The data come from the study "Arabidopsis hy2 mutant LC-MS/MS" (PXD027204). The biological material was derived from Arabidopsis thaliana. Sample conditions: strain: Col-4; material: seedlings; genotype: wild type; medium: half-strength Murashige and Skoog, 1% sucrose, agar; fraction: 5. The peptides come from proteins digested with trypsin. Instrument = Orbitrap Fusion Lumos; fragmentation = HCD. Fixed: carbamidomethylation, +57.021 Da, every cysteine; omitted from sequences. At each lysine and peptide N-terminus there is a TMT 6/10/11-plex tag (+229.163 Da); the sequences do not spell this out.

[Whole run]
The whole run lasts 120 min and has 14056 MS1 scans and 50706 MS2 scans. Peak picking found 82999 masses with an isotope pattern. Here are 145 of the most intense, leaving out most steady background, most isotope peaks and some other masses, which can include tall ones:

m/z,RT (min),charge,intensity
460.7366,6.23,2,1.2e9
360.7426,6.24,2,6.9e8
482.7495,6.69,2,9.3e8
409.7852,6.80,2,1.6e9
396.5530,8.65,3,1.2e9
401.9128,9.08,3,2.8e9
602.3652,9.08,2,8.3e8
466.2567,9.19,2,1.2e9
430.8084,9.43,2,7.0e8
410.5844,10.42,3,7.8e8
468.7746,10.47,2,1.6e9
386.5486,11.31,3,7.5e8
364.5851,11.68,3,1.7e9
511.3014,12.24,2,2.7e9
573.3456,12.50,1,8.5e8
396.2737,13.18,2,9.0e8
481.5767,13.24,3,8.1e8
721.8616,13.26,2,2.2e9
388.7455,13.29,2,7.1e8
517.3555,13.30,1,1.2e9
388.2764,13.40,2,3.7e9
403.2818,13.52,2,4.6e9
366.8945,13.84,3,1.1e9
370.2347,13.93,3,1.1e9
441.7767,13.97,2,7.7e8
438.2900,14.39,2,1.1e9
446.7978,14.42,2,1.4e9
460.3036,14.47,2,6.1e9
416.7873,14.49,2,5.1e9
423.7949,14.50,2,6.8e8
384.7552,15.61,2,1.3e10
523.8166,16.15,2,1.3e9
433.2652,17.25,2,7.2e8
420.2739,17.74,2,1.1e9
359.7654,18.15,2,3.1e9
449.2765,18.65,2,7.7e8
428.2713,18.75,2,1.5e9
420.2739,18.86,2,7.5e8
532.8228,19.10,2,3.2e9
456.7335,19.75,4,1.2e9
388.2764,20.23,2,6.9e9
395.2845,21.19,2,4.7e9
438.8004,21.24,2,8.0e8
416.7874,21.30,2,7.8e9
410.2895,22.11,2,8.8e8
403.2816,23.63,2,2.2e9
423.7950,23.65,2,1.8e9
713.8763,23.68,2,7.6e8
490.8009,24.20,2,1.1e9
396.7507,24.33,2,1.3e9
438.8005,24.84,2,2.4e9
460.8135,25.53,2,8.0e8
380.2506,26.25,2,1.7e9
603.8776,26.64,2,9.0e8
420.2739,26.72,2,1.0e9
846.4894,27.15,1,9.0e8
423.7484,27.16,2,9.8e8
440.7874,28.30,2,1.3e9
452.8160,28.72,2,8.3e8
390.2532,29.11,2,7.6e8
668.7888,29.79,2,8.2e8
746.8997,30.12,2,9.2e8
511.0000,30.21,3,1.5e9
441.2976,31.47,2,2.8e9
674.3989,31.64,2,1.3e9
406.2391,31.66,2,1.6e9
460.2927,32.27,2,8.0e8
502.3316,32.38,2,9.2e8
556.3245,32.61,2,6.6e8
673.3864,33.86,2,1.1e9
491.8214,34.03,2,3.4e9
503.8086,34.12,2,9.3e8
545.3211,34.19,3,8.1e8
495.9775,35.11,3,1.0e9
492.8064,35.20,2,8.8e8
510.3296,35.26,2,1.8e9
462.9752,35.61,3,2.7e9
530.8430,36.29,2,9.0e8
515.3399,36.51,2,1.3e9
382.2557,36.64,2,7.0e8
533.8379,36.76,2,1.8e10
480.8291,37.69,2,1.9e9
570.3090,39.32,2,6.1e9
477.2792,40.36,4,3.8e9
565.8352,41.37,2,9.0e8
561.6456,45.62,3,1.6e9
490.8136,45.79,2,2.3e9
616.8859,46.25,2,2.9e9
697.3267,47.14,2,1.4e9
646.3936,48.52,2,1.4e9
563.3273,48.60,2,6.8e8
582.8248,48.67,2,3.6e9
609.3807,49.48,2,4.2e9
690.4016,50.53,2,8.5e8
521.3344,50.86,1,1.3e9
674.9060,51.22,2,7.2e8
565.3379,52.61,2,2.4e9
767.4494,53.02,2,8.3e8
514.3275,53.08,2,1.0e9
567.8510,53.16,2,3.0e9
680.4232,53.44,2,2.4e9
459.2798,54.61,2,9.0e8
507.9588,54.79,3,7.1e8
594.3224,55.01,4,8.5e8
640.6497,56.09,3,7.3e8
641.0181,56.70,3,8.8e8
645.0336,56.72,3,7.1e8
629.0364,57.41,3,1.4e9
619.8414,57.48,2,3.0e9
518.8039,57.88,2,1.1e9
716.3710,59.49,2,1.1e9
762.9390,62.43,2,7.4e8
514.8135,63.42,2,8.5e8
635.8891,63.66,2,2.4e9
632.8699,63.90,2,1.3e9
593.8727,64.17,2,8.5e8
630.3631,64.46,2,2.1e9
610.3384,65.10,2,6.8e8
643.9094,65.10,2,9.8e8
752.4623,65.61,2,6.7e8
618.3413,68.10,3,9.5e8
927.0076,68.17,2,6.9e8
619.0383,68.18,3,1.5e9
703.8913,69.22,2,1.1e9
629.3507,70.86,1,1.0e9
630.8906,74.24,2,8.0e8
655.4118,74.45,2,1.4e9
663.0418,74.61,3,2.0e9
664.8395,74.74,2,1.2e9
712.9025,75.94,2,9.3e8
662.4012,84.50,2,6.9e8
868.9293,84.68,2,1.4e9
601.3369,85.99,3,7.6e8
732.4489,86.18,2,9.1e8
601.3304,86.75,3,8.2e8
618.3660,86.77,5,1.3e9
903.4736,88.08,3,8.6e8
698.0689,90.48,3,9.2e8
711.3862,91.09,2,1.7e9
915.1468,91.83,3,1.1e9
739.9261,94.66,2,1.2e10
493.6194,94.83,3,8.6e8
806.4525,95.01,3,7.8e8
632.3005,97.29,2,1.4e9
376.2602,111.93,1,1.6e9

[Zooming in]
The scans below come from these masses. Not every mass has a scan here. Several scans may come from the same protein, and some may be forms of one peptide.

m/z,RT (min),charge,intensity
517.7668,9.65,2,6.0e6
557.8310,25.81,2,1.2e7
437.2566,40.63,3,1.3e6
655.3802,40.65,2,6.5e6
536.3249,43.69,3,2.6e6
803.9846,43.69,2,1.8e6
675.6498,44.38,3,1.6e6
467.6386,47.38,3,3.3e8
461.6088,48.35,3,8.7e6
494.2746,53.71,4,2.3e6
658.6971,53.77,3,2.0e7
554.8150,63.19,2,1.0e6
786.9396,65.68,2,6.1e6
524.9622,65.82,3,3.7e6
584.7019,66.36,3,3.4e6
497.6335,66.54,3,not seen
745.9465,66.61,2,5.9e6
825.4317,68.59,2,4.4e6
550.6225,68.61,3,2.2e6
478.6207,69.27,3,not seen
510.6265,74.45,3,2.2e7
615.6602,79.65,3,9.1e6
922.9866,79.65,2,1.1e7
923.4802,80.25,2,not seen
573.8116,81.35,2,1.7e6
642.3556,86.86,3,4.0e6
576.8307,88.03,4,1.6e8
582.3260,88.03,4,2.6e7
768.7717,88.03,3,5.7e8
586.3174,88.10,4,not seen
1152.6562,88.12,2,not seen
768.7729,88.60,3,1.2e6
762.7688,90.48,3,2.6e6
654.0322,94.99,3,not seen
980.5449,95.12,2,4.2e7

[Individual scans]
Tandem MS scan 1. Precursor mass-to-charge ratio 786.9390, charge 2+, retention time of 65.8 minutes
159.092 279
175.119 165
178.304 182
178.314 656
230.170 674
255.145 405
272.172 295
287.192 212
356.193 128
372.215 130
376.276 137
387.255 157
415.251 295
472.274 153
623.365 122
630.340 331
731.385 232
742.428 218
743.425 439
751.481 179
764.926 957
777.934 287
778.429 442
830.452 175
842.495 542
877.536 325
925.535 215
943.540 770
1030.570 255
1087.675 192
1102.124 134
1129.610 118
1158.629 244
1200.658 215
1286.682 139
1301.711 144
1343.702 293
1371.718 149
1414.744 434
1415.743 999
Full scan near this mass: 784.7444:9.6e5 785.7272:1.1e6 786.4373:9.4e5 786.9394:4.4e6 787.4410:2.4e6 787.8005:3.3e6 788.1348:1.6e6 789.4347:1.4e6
Fragment ions: b7 943.540; intact tag 230.170; b6 842.495; precursor-NH3(2+) 778.429; b5 743.425; y2-NH3 255.145; b4 630.340; b2 415.251; y2 272.172; precursor-H2O(2+) 777.934; immonium W 159.092; y9 1030.570; y10 1158.629; y6 731.385; b9 1200.658; b7-H2O 925.535; b1 287.192; y7 830.452; y1 175.119; a2 387.255; y8(2+) 472.274; b10 1301.711; y11 1286.682; y3-NH3 356.193
Best candidate: GQQSLVTWATPR 99%

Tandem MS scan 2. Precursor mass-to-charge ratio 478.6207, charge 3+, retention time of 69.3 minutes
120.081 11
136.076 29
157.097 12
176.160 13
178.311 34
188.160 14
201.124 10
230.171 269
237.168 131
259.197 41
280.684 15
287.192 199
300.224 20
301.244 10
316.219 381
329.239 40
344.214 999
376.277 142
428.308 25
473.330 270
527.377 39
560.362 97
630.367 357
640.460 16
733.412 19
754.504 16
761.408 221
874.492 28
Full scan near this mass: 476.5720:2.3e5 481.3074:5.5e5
Fragment ions: b4 630.367; y2 473.330; intact tag 230.171; b5 761.408; y1 376.277; y2(2+) 237.168; y3 560.362; b1 329.239; b6 874.492; b2 428.308; a5 733.412; y3(2+) 280.684; a1 301.244
Best candidate: VVSDMLSPK 99%

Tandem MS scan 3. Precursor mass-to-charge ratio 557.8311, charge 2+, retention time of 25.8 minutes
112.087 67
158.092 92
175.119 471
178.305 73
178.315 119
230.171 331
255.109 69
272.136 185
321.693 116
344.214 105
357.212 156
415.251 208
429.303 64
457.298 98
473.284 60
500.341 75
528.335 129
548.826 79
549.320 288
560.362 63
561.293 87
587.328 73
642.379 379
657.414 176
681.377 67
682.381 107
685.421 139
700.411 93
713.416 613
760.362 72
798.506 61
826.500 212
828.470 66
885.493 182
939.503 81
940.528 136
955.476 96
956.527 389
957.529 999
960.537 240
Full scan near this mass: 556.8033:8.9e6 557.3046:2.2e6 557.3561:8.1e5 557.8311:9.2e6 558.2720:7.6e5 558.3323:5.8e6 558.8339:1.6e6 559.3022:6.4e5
Fragment ions: b5 713.416; y1 175.119; b4 642.379; intact tag 230.171; precursor-NH3(2+) 549.320; b6 826.500; b2 415.251; y2-NH3 272.136; a5 685.421; b3 528.335; y6 700.411; y1-NH3 158.092; precursor-H2O(2+) 548.826; a3 500.341; y5 587.328; immonium R-NH3 112.087; y7 828.470; a6 798.506; y4 473.284
Best candidate: GQLNAINR 99%

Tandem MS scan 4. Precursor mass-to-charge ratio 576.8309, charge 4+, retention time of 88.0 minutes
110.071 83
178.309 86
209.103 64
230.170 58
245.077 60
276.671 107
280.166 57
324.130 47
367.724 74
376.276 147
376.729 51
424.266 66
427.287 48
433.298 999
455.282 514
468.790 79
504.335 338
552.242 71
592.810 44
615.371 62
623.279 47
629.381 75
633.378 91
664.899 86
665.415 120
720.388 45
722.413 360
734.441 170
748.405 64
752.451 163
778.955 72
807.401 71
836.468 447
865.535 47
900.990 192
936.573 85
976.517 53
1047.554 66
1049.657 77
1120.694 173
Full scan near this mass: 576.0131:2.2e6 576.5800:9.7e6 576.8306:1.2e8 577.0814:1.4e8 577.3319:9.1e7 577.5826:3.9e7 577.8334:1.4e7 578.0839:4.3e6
Fragment ions: y2 433.298; b3 455.282; b15(2+) 836.468; b13(2+) 722.413; y3 504.335; b16(2+) 900.990; b10 1120.694; b6-H2O 734.441; b6 752.451; y1 376.276; b5 665.415; y4 633.378; b12(2+) 664.899; b8 936.573; immonium H 110.071; b9 1049.657; b11(2+) 629.381; b14(2+) 778.955; y8 1047.554; internal AH 209.103; y5 748.405; y4-H2O 615.371; internal DE 245.077; intact tag 230.170; y7 976.517; a3 427.287; b7 865.535; internal HAD 324.130; y12(2+) 720.388; y9(2+) 592.810
Best candidate: GPAPLSLALAHADIDEAGK 99%

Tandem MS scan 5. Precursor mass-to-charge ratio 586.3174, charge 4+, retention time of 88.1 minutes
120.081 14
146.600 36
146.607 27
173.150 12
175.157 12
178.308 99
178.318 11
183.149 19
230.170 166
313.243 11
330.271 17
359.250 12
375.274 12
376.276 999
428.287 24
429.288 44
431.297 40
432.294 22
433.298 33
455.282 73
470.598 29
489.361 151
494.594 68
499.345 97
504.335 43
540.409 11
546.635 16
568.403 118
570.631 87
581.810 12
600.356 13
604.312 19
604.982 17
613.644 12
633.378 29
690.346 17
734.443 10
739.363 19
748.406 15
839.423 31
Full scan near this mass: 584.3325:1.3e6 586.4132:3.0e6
Fragment ions: y1 376.276; intact tag 230.170; b3 455.282; y3 504.335; y2 433.298; y14(2+) 839.423; y4 633.378; y12(2+) 739.363; y5 748.406; y1-NH3 359.250; precursor-H2O(4+) 581.810; b6-H2O 734.443
Best candidate: GPAPLSLALAHADIDEAGK, carrying a calcium ion in place of two protons (+37.947 Da) at an undetermined site 40%; none of these 60%

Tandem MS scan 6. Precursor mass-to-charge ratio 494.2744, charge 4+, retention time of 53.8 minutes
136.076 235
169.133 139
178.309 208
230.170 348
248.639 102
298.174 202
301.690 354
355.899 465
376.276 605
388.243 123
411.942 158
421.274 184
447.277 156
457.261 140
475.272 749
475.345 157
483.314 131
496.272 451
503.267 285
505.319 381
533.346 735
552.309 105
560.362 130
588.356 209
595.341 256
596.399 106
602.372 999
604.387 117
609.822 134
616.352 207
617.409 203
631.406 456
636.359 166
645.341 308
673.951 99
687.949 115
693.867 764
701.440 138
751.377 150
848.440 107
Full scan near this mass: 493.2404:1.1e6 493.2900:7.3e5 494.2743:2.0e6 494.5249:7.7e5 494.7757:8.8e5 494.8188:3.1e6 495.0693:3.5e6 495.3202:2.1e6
Fragment ions: y10(2+) 693.867; b3 475.272; y1 376.276; y2 505.319; intact tag 230.170; y9(2+) 645.341; b4 588.356; internal SIP 298.174; y3 636.359; a3 447.277; b3-H2O 457.261; y8(2+) 609.822; a4 560.362; b2 388.243; y5 848.440; y7(2+) 552.309
Best candidate: ASSIPADRVPDMEK 99%

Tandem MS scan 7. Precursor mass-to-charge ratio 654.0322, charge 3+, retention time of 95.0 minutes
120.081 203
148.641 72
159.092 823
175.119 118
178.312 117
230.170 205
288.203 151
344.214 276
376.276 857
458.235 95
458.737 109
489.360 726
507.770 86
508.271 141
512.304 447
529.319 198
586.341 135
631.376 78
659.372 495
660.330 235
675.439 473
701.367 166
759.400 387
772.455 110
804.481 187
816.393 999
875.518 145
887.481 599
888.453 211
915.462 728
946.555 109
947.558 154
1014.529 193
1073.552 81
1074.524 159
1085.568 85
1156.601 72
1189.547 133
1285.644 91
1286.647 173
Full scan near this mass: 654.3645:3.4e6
Fragment ions: b6 816.393; y1 376.276; immonium W 159.092; b7 915.462; y2 489.360; y3 675.439; intact tag 230.170; b3 529.319; b8 1014.529; y4 804.481; b5 701.367; y5 875.518; b4 586.341; y6 946.555; b11 1285.644; b9 1085.568; b10 1156.601
Best candidate: DALGN[Deamidated]DVVAAEWLK 99%

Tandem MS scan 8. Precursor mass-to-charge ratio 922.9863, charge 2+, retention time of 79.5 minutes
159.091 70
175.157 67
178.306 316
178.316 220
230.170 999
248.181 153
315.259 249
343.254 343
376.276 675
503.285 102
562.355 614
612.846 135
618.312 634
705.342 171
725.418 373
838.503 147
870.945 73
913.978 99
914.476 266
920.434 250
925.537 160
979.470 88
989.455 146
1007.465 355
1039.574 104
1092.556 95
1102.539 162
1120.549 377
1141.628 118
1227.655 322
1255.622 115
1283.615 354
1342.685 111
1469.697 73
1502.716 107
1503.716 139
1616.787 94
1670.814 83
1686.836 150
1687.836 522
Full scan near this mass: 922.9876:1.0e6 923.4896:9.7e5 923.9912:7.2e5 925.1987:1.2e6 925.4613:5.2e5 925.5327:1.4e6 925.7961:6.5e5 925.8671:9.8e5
Fragment ions: intact tag 230.170; y1 376.276; b3 618.312; y2 562.355; b8 1120.549; y3 725.418; b7 1007.465; b9 1283.615; b1 343.254; y8 1227.655; precursor-NH3(2+) 914.476; b6 920.434; a1 315.259; b4 705.342; b8-H2O 1102.539; y5 925.537; y4 838.503; b7-H2O 989.455; y10+i 1503.716; a9 1255.622; y9 1342.685; y10 1502.716; y6 1039.574; b2 503.285; precursor-H2O(2+) 913.978; a8 1092.556; a7 979.470; b10 1469.697; immonium W 159.091
Best candidate: LCDSTNSLYWK 99%

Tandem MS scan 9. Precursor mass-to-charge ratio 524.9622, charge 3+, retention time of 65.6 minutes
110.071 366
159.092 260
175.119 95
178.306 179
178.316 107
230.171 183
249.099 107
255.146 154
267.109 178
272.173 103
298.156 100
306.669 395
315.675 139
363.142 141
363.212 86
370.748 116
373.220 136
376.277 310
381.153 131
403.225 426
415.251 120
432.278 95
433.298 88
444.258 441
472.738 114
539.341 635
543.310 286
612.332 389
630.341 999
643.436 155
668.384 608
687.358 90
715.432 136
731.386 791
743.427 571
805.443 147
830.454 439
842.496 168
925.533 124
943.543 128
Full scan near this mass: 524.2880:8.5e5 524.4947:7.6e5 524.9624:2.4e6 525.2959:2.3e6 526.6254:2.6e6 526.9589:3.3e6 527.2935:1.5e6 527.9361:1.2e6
Same neutral mass as scan 1, in a different charge state and at about the same time. Recurring here: scan 1's b4, b5, b6, b7, y1, y2, y6 and y7.
Fragment ions: b4 630.341; y6 731.386; b5 743.427; y4 444.258; y7 830.454; y5-H2O(2+) 306.669; b4-H2O 612.332; b3 543.310; immonium W 159.092; intact tag 230.171; b6 842.496; y2-NH3 255.146; y5(2+) 315.675; a5 715.432; y3 373.220; b7 943.543; b7-H2O 925.533; b2 415.251; y2 272.173; y1 175.119
Best candidate: GQQSLVTWATPR 99%

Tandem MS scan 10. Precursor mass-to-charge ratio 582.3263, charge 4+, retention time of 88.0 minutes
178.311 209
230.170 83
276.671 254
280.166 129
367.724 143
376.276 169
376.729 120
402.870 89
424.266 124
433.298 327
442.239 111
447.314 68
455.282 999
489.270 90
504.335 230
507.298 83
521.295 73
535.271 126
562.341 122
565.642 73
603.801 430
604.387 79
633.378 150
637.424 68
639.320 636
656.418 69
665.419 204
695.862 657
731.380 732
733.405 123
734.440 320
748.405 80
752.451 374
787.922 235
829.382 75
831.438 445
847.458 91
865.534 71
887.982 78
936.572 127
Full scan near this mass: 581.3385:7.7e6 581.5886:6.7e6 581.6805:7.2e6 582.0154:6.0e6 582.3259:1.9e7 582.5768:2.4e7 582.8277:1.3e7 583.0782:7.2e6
Relative to scan 4, this peptide measures about 21.98 Da heavier. The peaks in common include that scan's b6, b7, b8, y1, y2, y3, y4 and y5. Shifted by that mass, divided by the ion's charge: that scan's b13(2+) to 733.405, b15(2+) to 847.458, y9(2+) to 603.801, y12(2+) to 731.380.
Fragment ions: b3 455.282; y12(2+) 731.380; y11(2+) 695.862; y10(2+) 639.320; y14(2+) 831.438; y9(2+) 603.801; b6 752.451; y2 433.298; b6-H2O 734.440; y13(2+) 787.922; y3 504.335; b5 665.419; y1 376.276; y4 633.378; b8 936.572; y8(2+) 535.271; b13(2+) 733.405; b15(2+) 847.458; y9(3+) 402.870; intact tag 230.170; y5 748.405; y15(2+) 887.982; b7 865.534; a5 637.424
Best candidate: GPAPLSLALAHADIDEAGK + a sodium ion in place of a proton (+21.982 Da) (site open) 90%

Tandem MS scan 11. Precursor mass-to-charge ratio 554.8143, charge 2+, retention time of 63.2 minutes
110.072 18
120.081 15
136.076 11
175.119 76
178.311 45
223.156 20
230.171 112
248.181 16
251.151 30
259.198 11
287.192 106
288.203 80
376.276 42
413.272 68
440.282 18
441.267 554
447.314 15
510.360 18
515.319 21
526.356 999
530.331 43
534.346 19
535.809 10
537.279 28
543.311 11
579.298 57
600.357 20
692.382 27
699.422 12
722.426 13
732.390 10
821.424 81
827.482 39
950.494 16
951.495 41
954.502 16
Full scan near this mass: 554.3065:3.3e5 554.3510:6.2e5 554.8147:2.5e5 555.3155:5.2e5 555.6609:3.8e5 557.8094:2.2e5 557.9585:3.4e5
Fragment ions: intact tag 230.171; b5 821.424; y2 288.203; y1 175.119; b3 579.298; y4 530.331; b4 692.382; immonium F 120.081; y6 732.390
Best candidate: FSDIEIR 75%; none of these 25%

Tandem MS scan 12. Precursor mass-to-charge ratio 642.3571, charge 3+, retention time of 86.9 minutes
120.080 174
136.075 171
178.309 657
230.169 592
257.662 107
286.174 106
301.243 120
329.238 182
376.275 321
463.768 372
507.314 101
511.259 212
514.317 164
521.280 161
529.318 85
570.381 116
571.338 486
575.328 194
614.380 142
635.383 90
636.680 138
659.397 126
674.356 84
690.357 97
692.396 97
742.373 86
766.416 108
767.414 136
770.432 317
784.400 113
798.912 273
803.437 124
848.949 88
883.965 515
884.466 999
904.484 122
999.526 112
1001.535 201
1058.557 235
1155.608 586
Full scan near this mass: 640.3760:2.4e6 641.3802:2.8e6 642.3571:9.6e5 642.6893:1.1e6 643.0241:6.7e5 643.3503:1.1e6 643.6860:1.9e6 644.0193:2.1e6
Fragment ions: intact tag 230.169; y10 1155.608; b4 571.338; b6 770.432; y9 1058.557; y8 1001.535; y4 575.328; b3 514.317; precursor-NH3(3+) 636.680; y6 803.437; y7 904.484; y5 690.357
Best candidate: GVQGAQPGPTLDWITR 50%; GVQGAQPGPTLDWLTR 50%
Leucine and isoleucine cannot be told apart here.

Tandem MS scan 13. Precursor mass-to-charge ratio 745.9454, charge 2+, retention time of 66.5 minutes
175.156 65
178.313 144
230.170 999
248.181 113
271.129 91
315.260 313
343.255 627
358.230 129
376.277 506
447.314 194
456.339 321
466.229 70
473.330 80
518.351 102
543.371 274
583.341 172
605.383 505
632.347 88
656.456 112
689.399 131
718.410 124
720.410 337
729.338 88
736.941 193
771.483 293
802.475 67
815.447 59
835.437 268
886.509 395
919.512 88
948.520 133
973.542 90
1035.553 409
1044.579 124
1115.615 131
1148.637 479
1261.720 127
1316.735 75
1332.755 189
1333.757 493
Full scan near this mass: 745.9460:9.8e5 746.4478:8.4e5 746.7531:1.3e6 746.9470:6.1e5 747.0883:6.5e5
Fragment ions: intact tag 230.170; b1 343.255; y1 376.277; y4 605.383; y9 1148.637; y8 1035.553; b6 886.509; y5 720.410; b2 456.339; a1 315.260; b5 771.483; b3 543.371; y6 835.437; y2 447.314; precursor-H2O(2+) 736.941; y7 948.520; b9 1115.615; b8 1044.579; b4 656.456; y3 518.351; b7 973.542
Best candidate: ILSIDDSAAK 99%

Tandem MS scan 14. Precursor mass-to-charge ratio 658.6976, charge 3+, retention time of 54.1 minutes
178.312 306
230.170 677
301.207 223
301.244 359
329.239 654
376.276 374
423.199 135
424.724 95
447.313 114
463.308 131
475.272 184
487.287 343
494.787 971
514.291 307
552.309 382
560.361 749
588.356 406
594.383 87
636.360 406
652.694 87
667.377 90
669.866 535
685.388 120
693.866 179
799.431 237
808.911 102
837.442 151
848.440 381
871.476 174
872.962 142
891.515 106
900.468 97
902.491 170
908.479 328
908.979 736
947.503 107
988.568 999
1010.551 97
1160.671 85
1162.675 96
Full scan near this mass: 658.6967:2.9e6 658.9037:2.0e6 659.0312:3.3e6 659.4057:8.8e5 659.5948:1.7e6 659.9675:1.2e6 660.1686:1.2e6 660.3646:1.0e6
Same neutral mass as scan 6, at another charge and at about the same time. Recurring here: that scan's b3, b4, y1, y3, y5, y7(2+) and y10(2+).
Fragment ions: a4 560.361; intact tag 230.170; b11(2+) 669.866; b4 588.356; y3 636.360; y7(2+) 552.309; y5 848.440; y1 376.276; b8(2+) 514.291; b1 301.207; b3 475.272; y10(2+) 693.866; b7 871.476; y13(2+) 837.442; y6 947.503; b8-NH3 1010.551; y5(2+) 424.724; precursor-H2O(3+) 652.694
Best candidate: ASSIPADRVPDMEK 99%

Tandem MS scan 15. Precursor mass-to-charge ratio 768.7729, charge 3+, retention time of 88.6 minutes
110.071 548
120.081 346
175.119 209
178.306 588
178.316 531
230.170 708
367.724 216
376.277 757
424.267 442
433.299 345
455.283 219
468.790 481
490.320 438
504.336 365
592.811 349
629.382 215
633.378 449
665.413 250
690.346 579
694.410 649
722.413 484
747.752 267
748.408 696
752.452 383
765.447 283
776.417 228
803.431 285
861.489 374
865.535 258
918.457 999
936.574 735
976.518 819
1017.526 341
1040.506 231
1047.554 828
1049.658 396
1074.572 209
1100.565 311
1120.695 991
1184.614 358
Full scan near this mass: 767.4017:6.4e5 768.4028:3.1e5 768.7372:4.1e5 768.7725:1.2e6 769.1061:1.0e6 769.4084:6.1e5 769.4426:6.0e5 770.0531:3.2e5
Same neutral mass as scan 4, in a different charge state. The peaks in common include scan 4's y1, y2, y3, y4, y5, y7, y8 and y9(2+).
Fragment ions: b10 1120.695; y8 1047.554; y7 976.518; y1 376.277; b8 936.574; intact tag 230.170; y5 748.408; immonium H 110.071; b13(2+) 722.413; y4 633.378; b9 1049.658; b6 752.452; y6 861.489; y3 504.336; y9 1184.614; y9(2+) 592.811; y2 433.299; b7 865.535; b3 455.283; b11(2+) 629.382
Best candidate: GPAPLSLALAHADIDEAGK 99%

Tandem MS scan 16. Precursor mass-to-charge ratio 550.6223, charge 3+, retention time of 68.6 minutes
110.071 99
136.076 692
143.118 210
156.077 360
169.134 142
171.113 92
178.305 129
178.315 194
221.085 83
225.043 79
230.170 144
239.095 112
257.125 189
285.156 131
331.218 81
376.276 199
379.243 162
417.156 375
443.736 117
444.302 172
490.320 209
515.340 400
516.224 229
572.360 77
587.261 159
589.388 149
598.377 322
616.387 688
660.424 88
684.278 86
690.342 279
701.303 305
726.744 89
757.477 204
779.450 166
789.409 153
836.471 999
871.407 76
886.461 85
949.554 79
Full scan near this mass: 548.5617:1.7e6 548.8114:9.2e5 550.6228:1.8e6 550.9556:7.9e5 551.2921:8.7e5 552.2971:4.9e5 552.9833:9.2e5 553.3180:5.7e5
Fragment ions: b6 836.471; immonium Y 136.076; b4 616.387; b3 515.340; y3 417.156; y1 156.077; b4-H2O 598.377; y6 701.303; y4 516.224; internal GI-CO 143.118; y2 257.125; b2 444.302; b5 779.450; y5 587.261; intact tag 230.170; internal GIN 285.156; immonium H 110.071; internal GI 171.113; y6-NH3 684.278; b1 331.218; b7 949.554; y8 871.407
Best candidate: TLATYGINAVCTH 99%

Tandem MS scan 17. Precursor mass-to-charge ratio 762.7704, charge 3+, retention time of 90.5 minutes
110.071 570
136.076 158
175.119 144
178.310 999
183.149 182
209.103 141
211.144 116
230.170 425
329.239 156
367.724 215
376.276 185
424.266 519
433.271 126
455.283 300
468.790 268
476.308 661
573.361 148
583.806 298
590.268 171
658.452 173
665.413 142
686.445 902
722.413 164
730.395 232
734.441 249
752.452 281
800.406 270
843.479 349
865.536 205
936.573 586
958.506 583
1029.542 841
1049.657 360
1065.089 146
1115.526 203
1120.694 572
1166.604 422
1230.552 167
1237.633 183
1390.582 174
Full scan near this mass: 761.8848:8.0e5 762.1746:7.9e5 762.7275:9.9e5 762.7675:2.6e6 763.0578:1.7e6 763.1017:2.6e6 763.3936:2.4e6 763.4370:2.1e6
Relative to scan 4, this peptide measures about 18.01 Da lighter. Recurring here: that scan's b5, b6, b7, b8, b9, b10, b13(2+) and y1. Moved by the same mass, divided by the ion's charge: scan 4's y5 to 730.395, y7 to 958.506, y8 to 1029.542, y9(2+) to 583.806.
Fragment ions: y8 1029.542; b8 936.573; y7 958.506; b10 1120.694; immonium H 110.071; intact tag 230.170; y9 1166.604; b9 1049.657; y6 843.479; b3 455.283; y9(2+) 583.806; b6 752.452; b6-H2O 734.441; y5 730.395; b7 865.536; y1 376.276; y10 1237.633; internal PL-CO 183.149; b13(2+) 722.413; b5 665.413; internal AH 209.103; internal PL 211.144
Best candidate: GPAPLSLALAHADID[Dehydrated]EAGK 75%; GPAPLSLALAHADIDE[Dehydrated]AGK 10%; none of these 15%
Too few site-determining ions to place the modification firmly.

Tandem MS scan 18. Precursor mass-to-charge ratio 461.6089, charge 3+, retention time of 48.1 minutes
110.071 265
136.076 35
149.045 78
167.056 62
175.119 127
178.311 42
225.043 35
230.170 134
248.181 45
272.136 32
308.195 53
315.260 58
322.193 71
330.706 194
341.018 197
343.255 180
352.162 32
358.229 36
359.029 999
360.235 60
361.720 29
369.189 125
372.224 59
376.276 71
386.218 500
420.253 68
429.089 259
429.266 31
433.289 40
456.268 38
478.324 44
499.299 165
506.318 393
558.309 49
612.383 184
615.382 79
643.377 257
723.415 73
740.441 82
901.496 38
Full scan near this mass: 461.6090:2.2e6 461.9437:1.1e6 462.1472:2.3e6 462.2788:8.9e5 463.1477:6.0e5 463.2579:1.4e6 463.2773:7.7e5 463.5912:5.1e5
Fragment ions: y3 386.218; b2 506.318; immonium H 110.071; b3 643.377; y5 612.383; b1 343.255; y4 499.299; intact tag 230.170; y1 175.119; y3-NH3 369.189; y6 740.441; a3 615.382; y6-NH3 723.415; b3(2+) 322.193; a1 315.260; a2 478.324; immonium Y 136.076; y2-NH3 272.136
Best candidate: IYHQLIPNR 99%

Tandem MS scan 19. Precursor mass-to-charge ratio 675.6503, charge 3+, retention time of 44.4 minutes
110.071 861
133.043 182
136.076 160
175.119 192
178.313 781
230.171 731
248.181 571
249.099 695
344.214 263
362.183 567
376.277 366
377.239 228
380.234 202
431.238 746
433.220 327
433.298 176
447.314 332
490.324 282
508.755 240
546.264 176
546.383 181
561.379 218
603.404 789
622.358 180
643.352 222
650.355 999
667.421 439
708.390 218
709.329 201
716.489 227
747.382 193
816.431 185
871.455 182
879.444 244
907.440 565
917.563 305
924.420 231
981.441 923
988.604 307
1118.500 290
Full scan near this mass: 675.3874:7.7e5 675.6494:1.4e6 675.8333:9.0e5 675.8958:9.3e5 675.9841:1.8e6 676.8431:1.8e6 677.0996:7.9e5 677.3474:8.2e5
Fragment ions: b3 650.355; y9 981.441; immonium H 110.071; y4 431.238; intact tag 230.171; b5 907.440; y10 1118.500; b2 490.324; a5 879.444; y8 924.420; b1 377.239; y6 709.329; y1 175.119; immonium C(cam) 133.043; a3 622.358; y5 546.264; immonium Y 136.076
Best candidate: FLCPCHGSQYN[Deamidated]AQGR 99%

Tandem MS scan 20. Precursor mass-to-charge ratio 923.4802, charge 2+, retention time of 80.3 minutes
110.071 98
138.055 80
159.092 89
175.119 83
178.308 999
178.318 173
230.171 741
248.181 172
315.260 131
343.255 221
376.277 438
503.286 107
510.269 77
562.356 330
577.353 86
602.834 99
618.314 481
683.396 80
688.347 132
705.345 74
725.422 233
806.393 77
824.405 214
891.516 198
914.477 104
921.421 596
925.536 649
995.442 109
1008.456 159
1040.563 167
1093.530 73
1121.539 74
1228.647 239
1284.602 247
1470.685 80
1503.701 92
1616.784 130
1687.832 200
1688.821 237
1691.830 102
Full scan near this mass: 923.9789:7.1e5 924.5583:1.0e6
Relative to scan 8, the neutral mass is about 0.99 Da heavier. Recurring here: scan 8's b1, b2, b3, b4, y1, y2, y3 and y5. Moved by the same mass: scan 8's b6 to 921.421, b7 to 1008.456, b8 to 1121.539, b9 to 1284.602, b10 to 1470.685.
Fragment ions: intact tag 230.171; y5 925.536; b6 921.421; b3 618.314; y1 376.277; y2 562.356; b9 1284.602; y8 1228.647; y3 725.422; b1 343.255; y6 1040.563; b7 1008.456; a1 315.260; b2 503.286; precursor-H2O(2+) 914.477; y10 1503.701; immonium W 159.092; b10 1470.685; b5 806.393; b8 1121.539; b4 705.345
Best candidate: LCDSTN[Deamidated]SLYWK 99%

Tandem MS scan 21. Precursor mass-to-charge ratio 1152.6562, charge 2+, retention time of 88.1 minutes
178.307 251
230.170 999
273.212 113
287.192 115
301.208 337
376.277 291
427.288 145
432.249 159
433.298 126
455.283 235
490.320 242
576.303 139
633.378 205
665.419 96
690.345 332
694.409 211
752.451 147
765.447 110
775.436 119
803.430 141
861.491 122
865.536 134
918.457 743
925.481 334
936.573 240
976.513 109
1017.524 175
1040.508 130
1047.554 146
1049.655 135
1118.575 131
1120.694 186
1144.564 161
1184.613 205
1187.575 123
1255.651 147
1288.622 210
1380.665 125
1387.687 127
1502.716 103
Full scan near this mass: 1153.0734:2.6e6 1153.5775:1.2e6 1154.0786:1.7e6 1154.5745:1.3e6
The same neutral mass as scan 15, in a different charge state and at about the same time. Shared peaks include that scan's b10, y1, y2, y4, y6, y7, y8 and y9.
Fragment ions: intact tag 230.170; y1 376.277; b8 936.573; b3 455.283; y4 633.378; y9 1184.613; b10 1120.694; y10 1255.651; b6 752.451; y8 1047.554; a3 427.288; b9 1049.655; b7 865.536; y2 433.298; y6 861.491; b1 287.192; y7 976.513; b5 665.419
Best candidate: GPAPLSLALAHADIDEAGK 99%
Looks chimeric with: AMGSNIDVTFDCAGFNK (2+, m/z 1153.07): b2 432.249; y2 490.320; b4 576.303; b5 690.345; y4 694.409; y5 765.447; b6 803.430; b7 918.457; y6 925.481; b8 1017.524; y7 1040.508; b9 1118.575; y8 1187.575; y9 1288.622; b11 1380.665; y10 1387.687; y11 1502.716

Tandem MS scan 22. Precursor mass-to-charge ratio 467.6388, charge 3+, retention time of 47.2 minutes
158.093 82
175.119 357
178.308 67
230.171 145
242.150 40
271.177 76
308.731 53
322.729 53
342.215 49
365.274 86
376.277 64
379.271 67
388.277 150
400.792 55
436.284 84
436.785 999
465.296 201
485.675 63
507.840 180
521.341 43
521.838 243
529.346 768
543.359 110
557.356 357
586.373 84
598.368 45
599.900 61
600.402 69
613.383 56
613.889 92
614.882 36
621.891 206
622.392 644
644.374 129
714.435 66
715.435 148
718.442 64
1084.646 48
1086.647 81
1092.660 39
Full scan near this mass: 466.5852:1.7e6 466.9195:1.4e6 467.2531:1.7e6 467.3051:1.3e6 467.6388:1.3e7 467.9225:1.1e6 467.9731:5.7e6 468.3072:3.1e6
Fragment ions: y7(2+) 529.346; b6(2+) 557.356; y1 175.119; b5(2+) 521.838; b4(2+) 465.296; intact tag 230.171; internal LDK 586.373; y1-NH3 158.093; y2-NH3 271.177; y3-NH3 342.215
Best candidate: NLDKIALR 65%; EKRGIALR 15%; none of these 20%
Another sequence also explains some of the peaks.

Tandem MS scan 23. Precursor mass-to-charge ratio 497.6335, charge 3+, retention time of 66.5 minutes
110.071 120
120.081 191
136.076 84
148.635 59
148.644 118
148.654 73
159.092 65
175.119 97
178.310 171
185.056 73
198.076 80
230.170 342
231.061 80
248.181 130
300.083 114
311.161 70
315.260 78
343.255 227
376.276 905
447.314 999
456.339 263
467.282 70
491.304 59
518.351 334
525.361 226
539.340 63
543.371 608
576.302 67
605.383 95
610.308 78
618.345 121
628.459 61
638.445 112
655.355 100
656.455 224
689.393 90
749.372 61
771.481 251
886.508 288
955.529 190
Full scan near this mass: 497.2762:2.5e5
The same neutral mass as scan 13, at another charge and at about the same time. Recurring here: that scan's b3, b4, b5, b6, y1, y2, y3 and y4.
Fragment ions: y2 447.314; y1 376.276; b3 543.371; intact tag 230.170; y3 518.351; b6 886.508; b2 456.339; b5 771.481; b1 343.255; b3-H2O 525.361; b4 656.455; b7-H2O 955.529; b4-H2O 638.445; y4 605.383; internal DD 231.061; a1 315.260; a4 628.459
Best candidate: ILSIDDSAAK 99%

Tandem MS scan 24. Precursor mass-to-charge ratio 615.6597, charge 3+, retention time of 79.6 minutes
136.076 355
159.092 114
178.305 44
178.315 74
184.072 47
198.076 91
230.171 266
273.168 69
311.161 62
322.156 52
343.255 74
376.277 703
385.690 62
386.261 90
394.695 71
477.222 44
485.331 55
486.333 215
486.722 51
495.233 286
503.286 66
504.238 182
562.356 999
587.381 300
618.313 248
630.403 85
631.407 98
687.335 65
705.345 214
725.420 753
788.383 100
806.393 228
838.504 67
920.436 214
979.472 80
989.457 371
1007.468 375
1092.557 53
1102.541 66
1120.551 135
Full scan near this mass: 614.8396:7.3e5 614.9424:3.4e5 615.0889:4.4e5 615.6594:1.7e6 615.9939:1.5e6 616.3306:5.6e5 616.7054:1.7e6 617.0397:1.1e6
The same neutral mass as scan 8, in a different charge state and at about the same time. Shared peaks include that scan's b4, b6, b7, b8, y1, y2, y3 and y4.
Fragment ions: y2 562.356; y3 725.420; y1 376.277; b7 1007.468; b7-H2O 989.457; immonium Y 136.076; intact tag 230.171; b3 618.313; b5 806.393; b4 705.345; b6 920.436; b8 1120.551; immonium W 159.092; b5-H2O 788.383; a7 979.472; b1 343.255; y2-NH3(2+) 273.168; y4 838.504; b2 503.286; b8-H2O 1102.541; b4-H2O 687.335; a8 1092.557
Best candidate: LCDSTNSLYWK 99%

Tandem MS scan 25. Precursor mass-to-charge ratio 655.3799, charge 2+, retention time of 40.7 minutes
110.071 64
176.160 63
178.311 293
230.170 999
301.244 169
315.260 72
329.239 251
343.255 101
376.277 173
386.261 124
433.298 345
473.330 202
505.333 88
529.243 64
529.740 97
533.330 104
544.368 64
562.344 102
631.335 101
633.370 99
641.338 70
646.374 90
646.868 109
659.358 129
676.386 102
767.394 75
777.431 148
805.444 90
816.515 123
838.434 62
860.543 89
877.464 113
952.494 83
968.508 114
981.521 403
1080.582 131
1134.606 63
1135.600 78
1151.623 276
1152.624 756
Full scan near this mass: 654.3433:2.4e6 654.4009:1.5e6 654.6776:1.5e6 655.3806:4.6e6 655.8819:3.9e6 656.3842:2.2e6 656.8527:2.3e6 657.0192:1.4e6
Fragment ions: intact tag 230.170; y7 981.521; y2 433.298; b1 329.239; y1 376.277; a1 301.244; y5 777.431; y4-NH3 659.358; b2 386.261; b6 877.464; precursor-NH3(2+) 646.868; b3 533.330; y4 676.386; y3 562.344; precursor-H2O(2+) 646.374; a3 505.333
Best candidate: VGFTNEGK 99%

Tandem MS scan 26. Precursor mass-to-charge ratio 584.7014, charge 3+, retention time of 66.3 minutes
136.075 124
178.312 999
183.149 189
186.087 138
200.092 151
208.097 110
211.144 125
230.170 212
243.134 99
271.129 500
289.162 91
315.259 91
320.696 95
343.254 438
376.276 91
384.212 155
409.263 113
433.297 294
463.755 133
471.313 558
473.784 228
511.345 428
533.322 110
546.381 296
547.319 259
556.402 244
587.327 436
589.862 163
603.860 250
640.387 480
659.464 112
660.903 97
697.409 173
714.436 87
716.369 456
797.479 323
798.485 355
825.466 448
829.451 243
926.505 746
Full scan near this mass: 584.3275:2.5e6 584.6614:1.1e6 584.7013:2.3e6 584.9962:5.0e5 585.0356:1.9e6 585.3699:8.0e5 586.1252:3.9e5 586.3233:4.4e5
Fragment ions: y3 546.381; y2 433.297; b5(2+) 547.319; b6(2+) 603.860; b4(2+) 473.784; intact tag 230.170; b3(2+) 409.263; y4 659.464; y1 376.276
Best candidate: KTEEFLIGK 99%
Looks chimeric with: LPAEGQPLEGLQGGR (3+, m/z 584.33): y3 289.162; b3 511.345; y6 587.327; b4 640.387; b5 697.409; y7 716.369; b6 825.466; y8 829.451; y9 926.505

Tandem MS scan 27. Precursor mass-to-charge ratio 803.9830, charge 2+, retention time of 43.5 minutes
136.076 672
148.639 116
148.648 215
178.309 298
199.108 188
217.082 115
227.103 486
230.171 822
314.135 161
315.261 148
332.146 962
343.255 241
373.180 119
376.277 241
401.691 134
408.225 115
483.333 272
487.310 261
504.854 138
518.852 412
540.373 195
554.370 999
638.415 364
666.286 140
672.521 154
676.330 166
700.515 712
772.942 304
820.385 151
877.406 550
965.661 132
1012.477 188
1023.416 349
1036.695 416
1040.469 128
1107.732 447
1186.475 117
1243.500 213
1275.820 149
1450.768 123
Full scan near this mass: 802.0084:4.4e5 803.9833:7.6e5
Fragment ions: b7(2+) 554.370; y3 332.146; intact tag 230.171; b2 700.515; internal PE 227.103; b7 1107.732; b6 1036.695; b6(2+) 518.852; b9(2+) 638.415; b1 343.255; internal PE-CO 199.108; y3-H2O 314.135; a2 672.521; b9 1275.820; a1 315.261; b5 965.661; y2-H2O 217.082; internal PPAAA 408.225
Best candidate: LKPPAAAPAPES 99%

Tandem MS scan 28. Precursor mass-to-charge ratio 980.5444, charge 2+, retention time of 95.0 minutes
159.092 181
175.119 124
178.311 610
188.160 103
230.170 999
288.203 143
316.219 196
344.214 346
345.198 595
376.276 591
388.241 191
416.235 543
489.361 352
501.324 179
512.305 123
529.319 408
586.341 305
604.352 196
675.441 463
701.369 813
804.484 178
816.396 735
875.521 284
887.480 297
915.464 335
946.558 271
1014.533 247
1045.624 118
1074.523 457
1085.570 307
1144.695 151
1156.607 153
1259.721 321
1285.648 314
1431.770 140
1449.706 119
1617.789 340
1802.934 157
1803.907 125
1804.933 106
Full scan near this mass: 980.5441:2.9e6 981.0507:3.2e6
The same neutral mass as scan 7, at another charge and at about the same time. Recurring here: scan 7's b10, b11, y1, y2, y3, y4, y5 and y6.
Fragment ions: intact tag 230.170; b5 701.369; b6 816.396; b1 345.198; y1 376.276; b2 416.235; y3 675.441; b3 529.319; y2 489.361; b7 915.464; y9 1259.721; b11 1285.648; b9 1085.570; b4 586.341; y5 875.521; y6 946.558; b8 1014.533; a2 388.241; immonium W 159.092; a3 501.324; y4 804.484; b10 1156.607; y8 1144.695; y11 1431.770; y7 1045.624
Best candidate: DALGN[Deamidated]DVVAAEWLK 99%

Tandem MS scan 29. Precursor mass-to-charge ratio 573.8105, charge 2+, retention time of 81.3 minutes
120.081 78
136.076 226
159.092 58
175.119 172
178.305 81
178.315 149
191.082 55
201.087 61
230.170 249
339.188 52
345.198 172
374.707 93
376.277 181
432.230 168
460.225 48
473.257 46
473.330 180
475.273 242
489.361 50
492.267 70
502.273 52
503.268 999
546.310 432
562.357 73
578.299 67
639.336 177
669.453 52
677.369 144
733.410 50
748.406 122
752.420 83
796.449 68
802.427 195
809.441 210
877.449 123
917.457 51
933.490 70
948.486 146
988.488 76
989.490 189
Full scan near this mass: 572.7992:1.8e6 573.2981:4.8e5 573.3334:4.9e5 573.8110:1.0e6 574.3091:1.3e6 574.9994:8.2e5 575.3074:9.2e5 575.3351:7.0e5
Fragment ions: intact tag 230.170; immonium Y 136.076; b5 809.441; y6 802.427; b3 639.336; b1 345.198; y1 175.119; b4 752.420; immonium F 120.081; b2 492.267
Best candidate: DFFLGYR 99%

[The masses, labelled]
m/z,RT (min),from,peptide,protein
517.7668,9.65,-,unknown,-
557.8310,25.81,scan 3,GQLNAINR,VHA-C
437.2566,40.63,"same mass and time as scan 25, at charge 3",VGFTNEGK,XDH1 (or a close relative)
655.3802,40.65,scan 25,VGFTNEGK,XDH1 (or a close relative)
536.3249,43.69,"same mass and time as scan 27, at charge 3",LKPPAAAPAPES,PTI11
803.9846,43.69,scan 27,LKPPAAAPAPES,PTI11
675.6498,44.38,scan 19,FLCPCHGSQYN[Deamidated]AQGR,petC
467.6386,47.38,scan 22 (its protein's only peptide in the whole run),NLDKIALR (uncertain),"hypothetical protein (A0A7G2DZC1), if the peptide is right (rests on one peptide)"
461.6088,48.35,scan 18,IYHQLIPNR,GGT1
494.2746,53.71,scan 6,ASSIPADRVPDMEK,petC
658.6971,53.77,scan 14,ASSIPADRVPDMEK,petC
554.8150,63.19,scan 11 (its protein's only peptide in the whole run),FSDIEIR (uncertain),"F16N3.15, if the peptide is right (rests on one peptide)"
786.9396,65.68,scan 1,GQQSLVTWATPR,PTI11 (or a close relative)
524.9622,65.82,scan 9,GQQSLVTWATPR,PTI11 (or a close relative)
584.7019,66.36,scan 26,KTEEFLIGK,XDH1
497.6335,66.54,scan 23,ILSIDDSAAK,XDH1
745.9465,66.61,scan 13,ILSIDDSAAK,XDH1
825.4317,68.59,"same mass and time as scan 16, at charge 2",TLATYGINAVCTH,petC
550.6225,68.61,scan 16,TLATYGINAVCTH,petC
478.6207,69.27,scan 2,VVSDMLSPK,GGT1
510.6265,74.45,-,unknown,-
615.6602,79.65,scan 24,LCDSTNSLYWK,VHA-C
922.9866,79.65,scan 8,LCDSTNSLYWK,VHA-C
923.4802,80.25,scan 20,LCDSTN[Deamidated]SLYWK,VHA-C
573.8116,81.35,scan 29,DFFLGYR,XDH1 (or a close relative)
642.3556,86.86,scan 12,GVQGAQPGPTLDWITR (I or L uncertain),PTI11 (or a close relative)
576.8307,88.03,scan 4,GPAPLSLALAHADIDEAGK,petC
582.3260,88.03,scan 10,"GPAPLSLALAHADIDEAGK and a sodium ion in place of a proton (+21.982 Da), position not fixed by the fragments",petC
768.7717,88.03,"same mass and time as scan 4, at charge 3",GPAPLSLALAHADIDEAGK,petC
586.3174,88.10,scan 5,GPAPLSLALAHADIDEAGK with a calcium ion in place of two protons (+37.947 Da); the site is not settled (only a guess),"petC, if the peptide is right"
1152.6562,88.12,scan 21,GPAPLSLALAHADIDEAGK,petC
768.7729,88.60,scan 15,GPAPLSLALAHADIDEAGK,petC
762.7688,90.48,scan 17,GPAPLSLALAHADID[Dehydrated]EAGK (site uncertain),petC
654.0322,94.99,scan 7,DALGN[Deamidated]DVVAAEWLK,petC
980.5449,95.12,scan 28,DALGN[Deamidated]DVVAAEWLK,petC

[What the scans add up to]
- Scans 1, 9, 12 and 27: 3 peptides of PTI1-like tyrosine-protein kinase 1 (PTI11, Q8H1G6). These scans cover residues 159-174, 284-295 and 350-361 of its 361 residues. 2 of the peptides could also come from a close relative.
- Scans 2 and 18: 2 peptides of Glutathione hydrolase 1 (GGT1, Q8VYW6). These scans cover residues 328-336 and 492-500 of its 572 residues.
- Scans 3, 8, 20 and 24: 2 peptides of V-type proton ATPase subunit C (VHA-C, Q9SDS7). These scans cover residues 148-155 and 337-347 of its 375 residues.
- Scans 4, 6, 7, 10, 14, 15, 16, 17, 19, 21 and 28: 5 peptides of Cytochrome b6-f complex iron-sulfur subunit, chloroplastic (petC, Q9ZR03). These scans cover residues 51-64, 107-120, 147-159, 173-187 and 191-209 of its 229 residues. Scan 5 may belong here too.
- Scans 13, 23, 25, 26 and 29: 4 peptides of Xanthine dehydrogenase 1 (XDH1, Q8GUQ8). These scans cover residues 416-422, 498-506, 642-651 and 877-884 of its 1361 residues. 2 of the peptides could also come from a close relative.